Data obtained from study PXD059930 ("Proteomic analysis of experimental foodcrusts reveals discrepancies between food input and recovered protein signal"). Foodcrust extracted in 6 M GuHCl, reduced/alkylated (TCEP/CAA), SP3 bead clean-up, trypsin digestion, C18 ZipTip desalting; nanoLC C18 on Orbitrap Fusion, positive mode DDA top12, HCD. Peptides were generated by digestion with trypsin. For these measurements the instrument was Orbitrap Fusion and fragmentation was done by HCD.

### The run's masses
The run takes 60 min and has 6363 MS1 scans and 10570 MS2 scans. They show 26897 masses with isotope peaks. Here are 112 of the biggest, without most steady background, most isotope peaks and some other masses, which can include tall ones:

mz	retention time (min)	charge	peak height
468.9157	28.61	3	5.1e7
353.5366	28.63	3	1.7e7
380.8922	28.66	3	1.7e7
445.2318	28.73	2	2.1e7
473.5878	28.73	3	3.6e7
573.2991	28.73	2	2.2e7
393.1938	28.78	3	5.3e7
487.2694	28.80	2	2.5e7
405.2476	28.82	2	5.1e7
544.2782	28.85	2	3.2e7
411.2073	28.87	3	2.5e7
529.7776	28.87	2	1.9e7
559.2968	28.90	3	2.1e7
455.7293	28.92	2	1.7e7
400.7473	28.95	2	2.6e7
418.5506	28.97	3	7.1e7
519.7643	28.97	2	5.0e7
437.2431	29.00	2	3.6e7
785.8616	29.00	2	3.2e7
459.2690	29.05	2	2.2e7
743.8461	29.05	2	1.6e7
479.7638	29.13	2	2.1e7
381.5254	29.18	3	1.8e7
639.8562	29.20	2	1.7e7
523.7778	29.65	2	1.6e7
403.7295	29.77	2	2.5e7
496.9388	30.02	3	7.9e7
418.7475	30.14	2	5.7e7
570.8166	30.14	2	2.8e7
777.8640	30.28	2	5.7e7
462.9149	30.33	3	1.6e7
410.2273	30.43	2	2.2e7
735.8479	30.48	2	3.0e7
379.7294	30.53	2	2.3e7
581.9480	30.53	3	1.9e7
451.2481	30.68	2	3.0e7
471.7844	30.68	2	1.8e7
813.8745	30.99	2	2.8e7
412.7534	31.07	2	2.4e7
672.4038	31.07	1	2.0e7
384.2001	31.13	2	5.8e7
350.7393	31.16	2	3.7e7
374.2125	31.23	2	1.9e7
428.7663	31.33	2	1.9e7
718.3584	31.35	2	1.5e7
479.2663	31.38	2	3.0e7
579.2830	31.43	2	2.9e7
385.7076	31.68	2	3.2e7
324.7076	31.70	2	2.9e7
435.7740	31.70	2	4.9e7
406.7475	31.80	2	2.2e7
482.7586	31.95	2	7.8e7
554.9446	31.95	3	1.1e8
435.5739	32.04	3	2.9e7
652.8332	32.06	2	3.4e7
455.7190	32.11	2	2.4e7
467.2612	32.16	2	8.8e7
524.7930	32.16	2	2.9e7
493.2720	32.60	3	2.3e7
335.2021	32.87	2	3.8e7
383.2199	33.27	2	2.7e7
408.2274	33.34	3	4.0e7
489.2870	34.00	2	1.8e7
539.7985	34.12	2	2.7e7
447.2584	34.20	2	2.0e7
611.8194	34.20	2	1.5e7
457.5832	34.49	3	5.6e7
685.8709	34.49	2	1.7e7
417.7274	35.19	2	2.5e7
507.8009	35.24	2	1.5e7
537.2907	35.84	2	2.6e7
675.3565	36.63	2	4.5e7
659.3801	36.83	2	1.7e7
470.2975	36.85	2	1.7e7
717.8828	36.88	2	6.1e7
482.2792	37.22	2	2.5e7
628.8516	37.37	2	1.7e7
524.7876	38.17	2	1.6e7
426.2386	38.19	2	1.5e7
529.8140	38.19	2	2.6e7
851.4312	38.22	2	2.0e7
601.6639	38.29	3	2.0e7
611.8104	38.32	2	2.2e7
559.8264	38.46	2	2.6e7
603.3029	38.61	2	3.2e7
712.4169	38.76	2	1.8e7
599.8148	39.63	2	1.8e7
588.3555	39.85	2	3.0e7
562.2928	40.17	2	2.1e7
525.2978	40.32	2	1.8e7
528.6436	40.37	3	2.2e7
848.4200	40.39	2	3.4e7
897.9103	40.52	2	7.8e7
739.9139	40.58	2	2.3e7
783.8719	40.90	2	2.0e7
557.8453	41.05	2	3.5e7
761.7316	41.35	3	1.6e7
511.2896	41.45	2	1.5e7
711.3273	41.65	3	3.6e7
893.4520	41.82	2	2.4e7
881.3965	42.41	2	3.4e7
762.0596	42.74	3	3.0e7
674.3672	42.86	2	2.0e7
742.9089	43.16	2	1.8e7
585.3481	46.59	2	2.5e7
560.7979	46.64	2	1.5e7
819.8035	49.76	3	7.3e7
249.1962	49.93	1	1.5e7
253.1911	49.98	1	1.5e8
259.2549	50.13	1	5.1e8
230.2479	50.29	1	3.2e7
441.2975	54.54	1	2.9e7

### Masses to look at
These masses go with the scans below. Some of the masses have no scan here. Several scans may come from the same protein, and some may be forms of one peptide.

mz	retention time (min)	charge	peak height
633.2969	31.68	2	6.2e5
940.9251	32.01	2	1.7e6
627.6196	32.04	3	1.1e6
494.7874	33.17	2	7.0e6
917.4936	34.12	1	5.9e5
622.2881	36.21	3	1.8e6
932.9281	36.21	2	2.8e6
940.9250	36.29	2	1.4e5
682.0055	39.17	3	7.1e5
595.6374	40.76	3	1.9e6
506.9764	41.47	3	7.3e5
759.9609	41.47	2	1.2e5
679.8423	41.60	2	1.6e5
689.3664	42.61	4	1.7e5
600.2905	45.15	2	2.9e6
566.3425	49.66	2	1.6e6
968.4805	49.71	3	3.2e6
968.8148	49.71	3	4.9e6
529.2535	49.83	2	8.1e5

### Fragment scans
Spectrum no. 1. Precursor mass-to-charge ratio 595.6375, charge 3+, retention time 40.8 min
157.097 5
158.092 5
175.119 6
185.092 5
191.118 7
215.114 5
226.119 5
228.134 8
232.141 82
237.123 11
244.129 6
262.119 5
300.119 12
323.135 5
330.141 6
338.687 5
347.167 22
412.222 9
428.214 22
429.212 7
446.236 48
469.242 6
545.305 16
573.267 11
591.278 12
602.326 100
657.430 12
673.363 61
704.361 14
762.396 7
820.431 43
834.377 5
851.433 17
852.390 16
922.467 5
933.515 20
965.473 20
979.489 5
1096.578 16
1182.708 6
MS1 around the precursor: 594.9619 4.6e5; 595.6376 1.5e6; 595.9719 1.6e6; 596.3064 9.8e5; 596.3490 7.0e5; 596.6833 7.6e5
Peak identities:
175.119 → y1
232.141 → y2
347.167 → y3
446.236 → y4
545.305 → y5
602.326 → y6
673.363 → y7
820.431 → y8
933.515 → y9
1096.578 → y10
762.396 → y14 2+
262.119 → b3
852.390 → b8
965.473 → b9
158.092 → y1-NH3
215.114 → y2-NH3
330.141 → y3-NH3
429.212 → y4-NH3
834.377 → b8-H2O
157.097 → GV internal
185.092 → PS internal
228.134 → AGV internal
244.129 → DK internal
300.119 → PSD internal
428.214 → PSDK internal
591.278 → PSDKY internal
704.361 → PSDKYL internal
Rank 1: GGFPSDKYLFAGVVDGR (99%)
Protein: 5-methyltetrahydropteroyltriglutamate--homocysteine methyltransferase (BvMS1, Q4H1G2)

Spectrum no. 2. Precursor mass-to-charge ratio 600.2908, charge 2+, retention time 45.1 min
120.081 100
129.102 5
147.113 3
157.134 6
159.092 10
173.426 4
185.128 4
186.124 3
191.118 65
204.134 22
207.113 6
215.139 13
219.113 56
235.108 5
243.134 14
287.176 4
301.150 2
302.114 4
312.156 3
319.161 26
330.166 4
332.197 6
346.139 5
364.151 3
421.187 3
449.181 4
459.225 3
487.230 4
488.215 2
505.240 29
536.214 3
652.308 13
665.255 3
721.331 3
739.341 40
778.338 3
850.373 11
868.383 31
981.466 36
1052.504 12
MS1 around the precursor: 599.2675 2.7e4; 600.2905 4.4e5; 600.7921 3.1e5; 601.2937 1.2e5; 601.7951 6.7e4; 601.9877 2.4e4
Peak identities:
147.113 → y1
204.134 → y2
319.161 → y3
505.240 → y4
652.308 → y5
739.341 → y6
868.383 → y7
981.466 → y8
1052.504 → y9
219.113 → b2
332.197 → b3
129.102 → y1-H2O
186.124 → y2-H2O
301.150 → y3-H2O
487.230 → y4-H2O
488.215 → y4-NH3
721.331 → y6-H2O
850.373 → y7-H2O
191.118 → a2
157.134 → AL-CO internal
185.128 → AL internal
207.113 → SF-CO internal
215.139 → LE-CO internal
235.108 → SF internal
243.134 → LE internal
302.114 → WD internal
312.156 → LES-H2O internal
330.166 → LES internal
346.139 → ESF-H2O internal
364.151 → ESF internal
421.187 → SFW internal
449.181 → FWD internal
536.214 → SFWD internal
120.081 → imm(F)
159.092 → imm(W)
Rank 1: FALESFWDGK (99%)
Protein: 5-methyltetrahydropteroyltriglutamate--homocysteine methyltransferase (BvMS1, Q4H1G2)

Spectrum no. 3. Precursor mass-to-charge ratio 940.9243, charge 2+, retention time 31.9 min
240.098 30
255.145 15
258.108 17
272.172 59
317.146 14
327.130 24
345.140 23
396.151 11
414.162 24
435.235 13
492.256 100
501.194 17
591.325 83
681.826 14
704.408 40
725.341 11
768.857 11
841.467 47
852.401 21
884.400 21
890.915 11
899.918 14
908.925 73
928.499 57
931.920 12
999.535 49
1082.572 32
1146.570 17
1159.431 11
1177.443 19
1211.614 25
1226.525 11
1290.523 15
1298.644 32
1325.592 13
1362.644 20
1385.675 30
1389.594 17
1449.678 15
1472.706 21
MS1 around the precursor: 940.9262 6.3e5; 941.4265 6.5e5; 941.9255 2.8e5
Peak identities:
272.172 → y2
435.235 → y3
492.256 → y4
591.325 → y5
704.408 → y6
841.467 → y7
928.499 → y8
999.535 → y9
1146.570 → y10
1362.644 → y12
681.826 → y12 2+
1449.678 → y13
725.341 → y13 2+
768.857 → y14 2+
884.400 → y17 2+
258.108 → b3
345.140 → b4
1177.443 → b12
1290.523 → b13
1389.594 → b14
255.145 → y2-NH3
1082.572 → y10-CH4SO
1211.614 → y11-CH4SO
1298.644 → y12-CH4SO
1385.675 → y13-CH4SO
1472.706 → y14-CH4SO
852.401 → y17-CH4SO 2+
240.098 → b3-H2O
327.130 → b4-H2O
414.162 → b5-H2O
501.194 → b6-H2O
1159.431 → b12-H2O
1226.525 → b13-CH4SO
1325.592 → b14-CH4SO
317.146 → a4
908.925 → precursor-CH4SO 2+
931.920 → precursor-H2O 2+
Rank 1: [Acetyl]-ASGSSSSEM[Oxidation]ASHIVGYPR (99%)
Protein: 5-methyltetrahydropteroyltriglutamate--homocysteine methyltransferase (BvMS1, Q4H1G2)

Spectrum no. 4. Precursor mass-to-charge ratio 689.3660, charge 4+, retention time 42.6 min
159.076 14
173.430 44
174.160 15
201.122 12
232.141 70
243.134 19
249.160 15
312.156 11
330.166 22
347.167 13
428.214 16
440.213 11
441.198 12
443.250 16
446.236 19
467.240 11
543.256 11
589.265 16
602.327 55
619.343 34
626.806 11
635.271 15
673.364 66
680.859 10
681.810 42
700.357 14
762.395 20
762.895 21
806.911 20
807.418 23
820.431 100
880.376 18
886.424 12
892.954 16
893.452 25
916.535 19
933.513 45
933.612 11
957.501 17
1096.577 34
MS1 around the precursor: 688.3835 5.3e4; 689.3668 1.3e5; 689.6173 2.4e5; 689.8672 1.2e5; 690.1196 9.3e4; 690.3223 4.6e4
Relative to scan 1, this peptide measures about 969.54 Da heavier. Recurring here: scan 1's y3, y4, y6, y7, y8, y9, y10 and y14 2+.
Peak identities:
232.141 → y2
347.167 → y3
446.236 → y4
602.327 → y6
673.364 → y7
820.431 → y8
933.513 → y9
1096.577 → y10
762.395 → y14 2+
892.954 → y17 2+
159.076 → b2
201.122 → SL internal
243.134 → LE internal
312.156 → SLE-H2O internal
330.166 → SLE internal
428.214 → PSDK internal
443.250 → SLEL internal
762.895 → y14 2+ M+1
893.452 → y17 2+ M+1
Rank 1: GTQSLELIKGGFPSDKYLFAGVVDGR (90%)
Protein: 5-methyltetrahydropteroyltriglutamate--homocysteine methyltransferase (BvMS1, Q4H1G2)

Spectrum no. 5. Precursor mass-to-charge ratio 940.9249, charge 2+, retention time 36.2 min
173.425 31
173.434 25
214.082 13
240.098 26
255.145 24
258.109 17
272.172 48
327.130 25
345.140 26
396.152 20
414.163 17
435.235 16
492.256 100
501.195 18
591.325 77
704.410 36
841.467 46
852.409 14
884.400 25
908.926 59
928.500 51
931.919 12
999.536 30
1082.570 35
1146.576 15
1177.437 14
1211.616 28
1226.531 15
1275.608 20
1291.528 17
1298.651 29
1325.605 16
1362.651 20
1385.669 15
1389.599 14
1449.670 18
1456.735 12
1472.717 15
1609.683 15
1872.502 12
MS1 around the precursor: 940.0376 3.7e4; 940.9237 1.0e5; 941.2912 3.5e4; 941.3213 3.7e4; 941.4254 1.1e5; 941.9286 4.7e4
Same precursor as scan 3, but 4 min later. The peaks in common include scan 3's y6, y7, y8, y9, y10, y12, y13 and y17 2+.
Peak identities:
272.172 → y2
435.235 → y3
492.256 → y4
591.325 → y5
704.410 → y6
841.467 → y7
928.500 → y8
999.536 → y9
1146.576 → y10
1275.608 → y11
1362.651 → y12
1449.670 → y13
884.400 → y17 2+
258.109 → b3
345.140 → b4
1177.437 → b12
1389.599 → b14
1609.683 → b16
255.145 → y2-NH3
1082.570 → y10-CH4SO
1211.616 → y11-CH4SO
1298.651 → y12-CH4SO
1472.717 → y14-CH4SO
852.409 → y17-CH4SO 2+
240.098 → b3-H2O
327.130 → b4-H2O
414.163 → b5-H2O
501.195 → b6-H2O
1226.531 → b13-CH4SO
1325.605 → b14-CH4SO
908.926 → precursor-CH4SO 2+
931.919 → precursor-H2O 2+
Rank 1: [Acetyl]-ASGSSSSEM[Oxidation]ASHIVGYPR (99%)
Protein: 5-methyltetrahydropteroyltriglutamate--homocysteine methyltransferase (BvMS1, Q4H1G2)

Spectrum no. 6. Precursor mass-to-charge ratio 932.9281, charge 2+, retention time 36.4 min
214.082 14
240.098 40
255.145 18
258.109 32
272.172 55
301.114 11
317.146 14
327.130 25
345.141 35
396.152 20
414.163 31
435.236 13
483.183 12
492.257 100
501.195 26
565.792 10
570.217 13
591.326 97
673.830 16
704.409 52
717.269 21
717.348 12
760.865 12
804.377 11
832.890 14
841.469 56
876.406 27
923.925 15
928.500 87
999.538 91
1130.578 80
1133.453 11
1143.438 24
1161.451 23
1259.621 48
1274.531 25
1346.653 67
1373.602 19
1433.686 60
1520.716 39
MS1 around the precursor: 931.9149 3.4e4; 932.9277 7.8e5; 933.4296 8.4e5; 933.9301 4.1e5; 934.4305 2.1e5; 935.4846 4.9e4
Compared with scan 3, the neutral mass is about 15.99 Da lighter. The peaks in common include that scan's y2, y3, y4, y5, y6, y7, y8 and y9. Shifted by that mass: scan 3's b12 to 1161.451, b13 to 1274.531, b14 to 1373.602, y10 to 1130.578, y12 to 1346.653.
Peak identities:
272.172 → y2
435.236 → y3
492.257 → y4
591.326 → y5
704.409 → y6
841.469 → y7
928.500 → y8
999.538 → y9
1130.578 → y10
565.792 → y10 2+
1259.621 → y11
1346.653 → y12
673.830 → y12 2+
1433.686 → y13
717.348 → y13 2+
1520.716 → y14
760.865 → y14 2+
804.377 → y15 2+
832.890 → y16 2+
876.406 → y17 2+
258.109 → b3
345.141 → b4
1161.451 → b12
1274.531 → b13
1373.602 → b14
255.145 → y2-NH3
240.098 → b3-H2O
327.130 → b4-H2O
414.163 → b5-H2O
501.195 → b6-H2O
717.269 → b8-H2O
1143.438 → b12-H2O
317.146 → a4
1133.453 → a12
923.925 → precursor-H2O 2+
Rank 1: [Acetyl]-ASGSSSSEMASHIVGYPR (99%)
Protein: 5-methyltetrahydropteroyltriglutamate--homocysteine methyltransferase (BvMS1, Q4H1G2)

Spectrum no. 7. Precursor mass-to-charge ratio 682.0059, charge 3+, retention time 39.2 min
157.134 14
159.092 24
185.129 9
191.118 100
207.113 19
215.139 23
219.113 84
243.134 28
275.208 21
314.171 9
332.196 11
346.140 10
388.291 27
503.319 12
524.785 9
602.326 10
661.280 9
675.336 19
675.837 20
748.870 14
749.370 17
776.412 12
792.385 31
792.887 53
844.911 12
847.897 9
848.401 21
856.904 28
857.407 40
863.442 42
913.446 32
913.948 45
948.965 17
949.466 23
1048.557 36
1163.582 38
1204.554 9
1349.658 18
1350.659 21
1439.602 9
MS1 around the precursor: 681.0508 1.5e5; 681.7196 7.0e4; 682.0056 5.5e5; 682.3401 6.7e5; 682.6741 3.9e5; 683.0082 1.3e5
Against scan 2, this peptide measures about 844.43 Da heavier. Shared peaks include that scan's b2 and b3. Shifted by that mass: scan 2's y2 to 1048.557 (y10 here), y3 to 1163.582 (y11 here), y4 to 1349.658 (y12 here).
Peak identities:
275.208 → y2
388.291 → y3
503.319 → y4
776.412 → y7
863.442 → y8
1048.557 → y10
524.785 → y10 2+
1163.582 → y11
1349.658 → y12
675.336 → y12 2+
748.870 → y13 2+
792.385 → y14 2+
856.904 → y15 2+
913.446 → y16 2+
948.965 → y17 2+
219.113 → b2
332.196 → b3
847.897 → y15-H2O 2+
848.401 → y15-NH3 2+
191.118 → a2
157.134 → AL-CO internal
185.129 → AL internal
215.139 → LE-CO internal
243.134 → LE internal
314.171 → ALE internal
159.092 → imm(W)
675.837 → y12 2+ M+1
749.370 → y13 2+ M+1
792.887 → y14 2+ M+1
857.407 → y15 2+ M+1
913.948 → y16 2+ M+1
949.466 → y17 2+ M+1
1350.659 → y12 M+1
Rank 1: FALESFWDGKSSADDLKK (99%)
Protein: 5-methyltetrahydropteroyltriglutamate--homocysteine methyltransferase (BvMS1, Q4H1G2)

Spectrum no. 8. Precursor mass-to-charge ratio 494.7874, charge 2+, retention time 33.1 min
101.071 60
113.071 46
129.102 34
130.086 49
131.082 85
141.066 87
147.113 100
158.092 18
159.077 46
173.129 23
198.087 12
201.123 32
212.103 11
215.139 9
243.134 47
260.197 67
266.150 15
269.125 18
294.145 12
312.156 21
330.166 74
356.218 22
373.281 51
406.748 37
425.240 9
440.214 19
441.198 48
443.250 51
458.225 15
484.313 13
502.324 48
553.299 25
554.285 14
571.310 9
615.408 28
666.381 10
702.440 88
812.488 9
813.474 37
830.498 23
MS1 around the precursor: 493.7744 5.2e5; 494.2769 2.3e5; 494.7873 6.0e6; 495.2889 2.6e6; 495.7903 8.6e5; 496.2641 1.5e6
Peak identities:
147.113 → y1
260.197 → y2
373.281 → y3
502.324 → y4
615.408 → y5
702.440 → y6
830.498 → y7
159.077 → b2
129.102 → y1-H2O
130.086 → y1-NH3
484.313 → y4-H2O
812.488 → y7-H2O
813.474 → y7-NH3
406.748 → y7-H2O 2+
141.066 → b2-H2O
269.125 → b3-H2O
131.082 → a2
173.129 → SL-CO internal
201.123 → SL internal
215.139 → LE-CO internal
243.134 → LE internal
312.156 → SLE-H2O internal
330.166 → SLE internal
356.218 → LEL internal
443.250 → SLEL internal
458.225 → QSLE internal
101.071 → imm(Q)
Rank 1: GTQSLELIK (99%)
Protein: 5-methyltetrahydropteroyltriglutamate--homocysteine methyltransferase (BvMS1, Q4H1G2)

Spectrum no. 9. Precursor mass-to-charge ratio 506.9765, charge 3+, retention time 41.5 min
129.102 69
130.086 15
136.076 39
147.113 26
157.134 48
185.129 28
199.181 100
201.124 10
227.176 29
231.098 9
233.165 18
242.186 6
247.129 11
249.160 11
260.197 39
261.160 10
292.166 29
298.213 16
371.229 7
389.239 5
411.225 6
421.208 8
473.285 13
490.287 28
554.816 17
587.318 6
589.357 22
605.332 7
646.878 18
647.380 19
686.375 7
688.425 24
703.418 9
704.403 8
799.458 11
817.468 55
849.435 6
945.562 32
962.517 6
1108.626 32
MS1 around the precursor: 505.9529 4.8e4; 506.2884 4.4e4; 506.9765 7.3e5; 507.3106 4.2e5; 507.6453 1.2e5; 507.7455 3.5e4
Peak identities:
147.113 → y1
260.197 → y2
389.239 → y3
490.287 → y4
589.357 → y5
688.425 → y6
817.468 → y7
945.562 → y8
473.285 → y8 2+
1108.626 → y9
554.816 → y9 2+
646.878 → y11 2+
703.418 → y12 2+
227.176 → b2
298.213 → b3
129.102 → y1-H2O
130.086 → y1-NH3
242.186 → y2-H2O
371.229 → y3-H2O
799.458 → y7-H2O
199.181 → a2
157.134 → LA-CO internal
185.129 → LA internal
201.124 → VT internal
231.098 → TE internal
292.166 → YK internal
421.208 → YKE internal
136.076 → imm(Y)
647.380 → y11 2+ M+1
Rank 1: ILAIYKEVVTELK (99%)
Protein: 5-methyltetrahydropteroyltriglutamate--homocysteine methyltransferase (BvMS1, Q4H1G2)

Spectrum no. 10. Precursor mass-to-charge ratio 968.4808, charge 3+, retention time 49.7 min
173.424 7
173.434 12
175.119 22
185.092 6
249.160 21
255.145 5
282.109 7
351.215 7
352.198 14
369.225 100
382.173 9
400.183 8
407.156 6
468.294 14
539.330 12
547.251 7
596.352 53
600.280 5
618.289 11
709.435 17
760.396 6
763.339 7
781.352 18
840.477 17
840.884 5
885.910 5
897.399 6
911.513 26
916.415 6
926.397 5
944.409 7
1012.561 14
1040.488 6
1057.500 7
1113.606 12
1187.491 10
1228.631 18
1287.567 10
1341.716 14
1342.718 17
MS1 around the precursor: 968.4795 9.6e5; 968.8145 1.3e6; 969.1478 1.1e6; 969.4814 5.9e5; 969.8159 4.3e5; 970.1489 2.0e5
Peak identities:
175.119 → y1
369.225 → y3
468.294 → y4
539.330 → y5
596.352 → y6
709.435 → y7
840.477 → y8
911.513 → y9
1012.561 → y10
1113.606 → y11
1228.631 → y12
1341.716 → y13
1057.500 → b9
255.145 → y2-NH3
351.215 → y3-H2O
352.198 → y3-NH3
249.160 → a2
185.092 → PS internal
382.173 → FAY internal
400.183 → PSNT internal
407.156 → YDQ internal
547.251 → PSNTF internal
618.289 → PSNTFA internal
1342.718 → y13 M+1
Rank 1: YIPSNTFAYYDQVLDTTAMLGAVPPR (99%)
Protein: 5-methyltetrahydropteroyltriglutamate--homocysteine methyltransferase (BvMS1, Q4H1G2)

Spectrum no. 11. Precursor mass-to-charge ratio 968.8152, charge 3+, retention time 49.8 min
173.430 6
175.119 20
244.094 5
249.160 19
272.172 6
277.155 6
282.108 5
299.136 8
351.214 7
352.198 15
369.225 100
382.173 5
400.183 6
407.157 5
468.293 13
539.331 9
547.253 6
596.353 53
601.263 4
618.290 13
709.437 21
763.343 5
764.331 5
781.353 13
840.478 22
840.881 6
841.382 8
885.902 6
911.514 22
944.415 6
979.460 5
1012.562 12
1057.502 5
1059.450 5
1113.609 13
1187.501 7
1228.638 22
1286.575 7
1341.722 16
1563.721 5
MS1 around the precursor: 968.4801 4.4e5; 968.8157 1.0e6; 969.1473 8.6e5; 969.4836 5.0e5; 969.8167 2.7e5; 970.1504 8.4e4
Peak identities:
175.119 → y1
272.172 → y2
369.225 → y3
468.293 → y4
539.331 → y5
596.353 → y6
709.437 → y7
840.478 → y8
911.514 → y9
1012.562 → y10
1113.609 → y11
1228.638 → y12
1341.722 → y13
277.155 → b2
1057.502 → b9
351.214 → y3-H2O
352.198 → y3-NH3
249.160 → a2
244.094 → DQ internal
299.136 → PSN internal
400.183 → PSNT internal
407.157 → YDQ internal
547.253 → PSNTF internal
618.290 → PSNTFA internal
Rank 1: YIPSNTFAYYDQVLDTTAMLGAVPPR isolated at M+1 (99%)
Protein: 5-methyltetrahydropteroyltriglutamate--homocysteine methyltransferase (BvMS1, Q4H1G2)

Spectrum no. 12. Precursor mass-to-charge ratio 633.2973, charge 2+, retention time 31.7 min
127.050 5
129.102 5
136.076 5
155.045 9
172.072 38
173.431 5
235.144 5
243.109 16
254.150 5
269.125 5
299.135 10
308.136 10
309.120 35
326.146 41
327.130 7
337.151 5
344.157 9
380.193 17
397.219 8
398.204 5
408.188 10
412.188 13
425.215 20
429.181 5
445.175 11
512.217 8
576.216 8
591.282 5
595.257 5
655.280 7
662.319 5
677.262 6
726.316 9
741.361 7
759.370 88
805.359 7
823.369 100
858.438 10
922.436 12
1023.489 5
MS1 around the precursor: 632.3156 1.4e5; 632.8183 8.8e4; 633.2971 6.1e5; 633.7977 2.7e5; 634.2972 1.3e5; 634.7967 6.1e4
Peak identities:
655.280 → y5
726.316 → y6
823.369 → y7
412.188 → y7 2+
922.436 → y8
1023.489 → y9
172.072 → b2
243.109 → b3
344.157 → b4
129.102 → y1-H2O
591.282 → y5-CH4SO
662.319 → y6-CH4SO
759.370 → y7-CH4SO
805.359 → y7-H2O
858.438 → y8-CH4SO
155.045 → b2-NH3
326.146 → b4-H2O
327.130 → b4-NH3
425.215 → b5-H2O
429.181 → PAME internal
576.216 → PAMEM[Oxidation] internal
677.262 → PAMEM[Oxidation]T internal
Rank 1: GNATVPAMEM[Oxidation]TK (70%); or GNATVPAM[Oxidation]EMTK (30%)
Protein: 5-methyltetrahydropteroyltriglutamate--homocysteine methyltransferase (BvMS1, Q4H1G2)

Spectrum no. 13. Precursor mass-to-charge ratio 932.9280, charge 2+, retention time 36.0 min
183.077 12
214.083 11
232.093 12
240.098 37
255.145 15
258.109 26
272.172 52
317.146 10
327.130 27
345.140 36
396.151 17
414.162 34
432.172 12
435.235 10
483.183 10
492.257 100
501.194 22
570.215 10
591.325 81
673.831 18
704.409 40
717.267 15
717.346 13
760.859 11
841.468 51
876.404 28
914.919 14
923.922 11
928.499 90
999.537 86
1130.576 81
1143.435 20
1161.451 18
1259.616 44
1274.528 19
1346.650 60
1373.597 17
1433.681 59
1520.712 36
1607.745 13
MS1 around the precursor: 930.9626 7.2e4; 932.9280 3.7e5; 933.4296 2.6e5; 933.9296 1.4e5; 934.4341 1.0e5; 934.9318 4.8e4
The same precursor as scan 6 and at about the same time. The peaks in common include scan 6's y11, y12, y12 2+, y13, y13 2+, y14, y14 2+ and y17 2+.
Peak identities:
272.172 → y2
435.235 → y3
492.257 → y4
591.325 → y5
704.409 → y6
841.468 → y7
928.499 → y8
999.537 → y9
1130.576 → y10
1259.616 → y11
1346.650 → y12
673.831 → y12 2+
1433.681 → y13
717.346 → y13 2+
1520.712 → y14
760.859 → y14 2+
1607.745 → y15
876.404 → y17 2+
258.109 → b3
345.140 → b4
432.172 → b5
1161.451 → b12
1274.528 → b13
1373.597 → b14
255.145 → y2-NH3
183.077 → b2-H2O
240.098 → b3-H2O
327.130 → b4-H2O
414.162 → b5-H2O
501.194 → b6-H2O
717.267 → b8-H2O
1143.435 → b12-H2O
317.146 → a4
923.922 → precursor-H2O 2+
214.083 → SGS-H2O internal
232.093 → SGS internal
Rank 1: [Acetyl]-ASGSSSSEMASHIVGYPR (99%)
Protein: 5-methyltetrahydropteroyltriglutamate--homocysteine methyltransferase (BvMS1, Q4H1G2)

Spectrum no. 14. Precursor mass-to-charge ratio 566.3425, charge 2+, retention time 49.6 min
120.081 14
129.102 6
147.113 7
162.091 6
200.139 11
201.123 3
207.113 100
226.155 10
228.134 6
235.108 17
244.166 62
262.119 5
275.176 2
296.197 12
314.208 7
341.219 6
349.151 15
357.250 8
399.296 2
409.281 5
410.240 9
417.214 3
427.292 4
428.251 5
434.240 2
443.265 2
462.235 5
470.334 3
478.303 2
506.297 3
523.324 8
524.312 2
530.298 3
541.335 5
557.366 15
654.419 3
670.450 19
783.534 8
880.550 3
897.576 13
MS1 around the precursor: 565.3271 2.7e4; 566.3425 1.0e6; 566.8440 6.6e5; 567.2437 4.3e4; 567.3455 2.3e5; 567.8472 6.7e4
Peak identities:
147.113 → y1
244.166 → y2
357.250 → y3
470.334 → y4
557.366 → y5
670.450 → y6
783.534 → y7
897.576 → y8
235.108 → b2
349.151 → b3
462.235 → b4
129.102 → y1-H2O
226.155 → y2-H2O
880.550 → y8-NH3
207.113 → a2
434.240 → a4
200.139 → NL-CO internal
201.123 → LS internal
228.134 → NL internal
262.119 → FN internal
296.197 → LLS-H2O internal
314.208 → LLS internal
341.219 → NLL internal
427.292 → LLSL internal
428.251 → NLLS internal
120.081 → imm(F)
Rank 1: SFNLLSLLPK (99%)
Protein: 5-methyltetrahydropteroyltriglutamate--homocysteine methyltransferase (BvMS1, Q4H1G2)

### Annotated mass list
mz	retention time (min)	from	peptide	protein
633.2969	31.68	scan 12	GNATVPAMEM[Oxidation]TK (site uncertain)	BvMS1
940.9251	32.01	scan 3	[Acetyl]-ASGSSSSEM[Oxidation]ASHIVGYPR	BvMS1
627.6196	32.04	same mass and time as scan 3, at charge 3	[Acetyl]-ASGSSSSEM[Oxidation]ASHIVGYPR	BvMS1
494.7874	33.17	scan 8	GTQSLELIK	BvMS1
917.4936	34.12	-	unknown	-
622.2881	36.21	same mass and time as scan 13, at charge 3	[Acetyl]-ASGSSSSEMASHIVGYPR	BvMS1
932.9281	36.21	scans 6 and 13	[Acetyl]-ASGSSSSEMASHIVGYPR	BvMS1
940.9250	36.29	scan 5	[Acetyl]-ASGSSSSEM[Oxidation]ASHIVGYPR	BvMS1
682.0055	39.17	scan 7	FALESFWDGKSSADDLKK	BvMS1
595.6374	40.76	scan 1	GGFPSDKYLFAGVVDGR	BvMS1
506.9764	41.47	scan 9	ILAIYKEVVTELK	BvMS1
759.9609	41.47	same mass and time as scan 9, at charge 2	ILAIYKEVVTELK	BvMS1
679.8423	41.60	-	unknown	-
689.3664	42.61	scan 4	GTQSLELIKGGFPSDKYLFAGVVDGR	BvMS1
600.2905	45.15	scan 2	FALESFWDGK	BvMS1
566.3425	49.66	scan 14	SFNLLSLLPK	BvMS1
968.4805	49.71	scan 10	YIPSNTFAYYDQVLDTTAMLGAVPPR	BvMS1
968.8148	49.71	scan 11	YIPSNTFAYYDQVLDTTAMLGAVPPR isolated at M+1	BvMS1
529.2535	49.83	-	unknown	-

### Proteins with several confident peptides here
- Scans 1, 2, 3, 4, 5, 6, 7, 8, 9, 10, 11, 12, 13 and 14: 10 peptides of 5-methyltetrahydropteroyltriglutamate--homocysteine methyltransferase (BvMS1, Q4H1G2). These scans cover residues 2-19, 28-45, 65-90, 109-120, 183-205 and 280-305 of its 794 residues.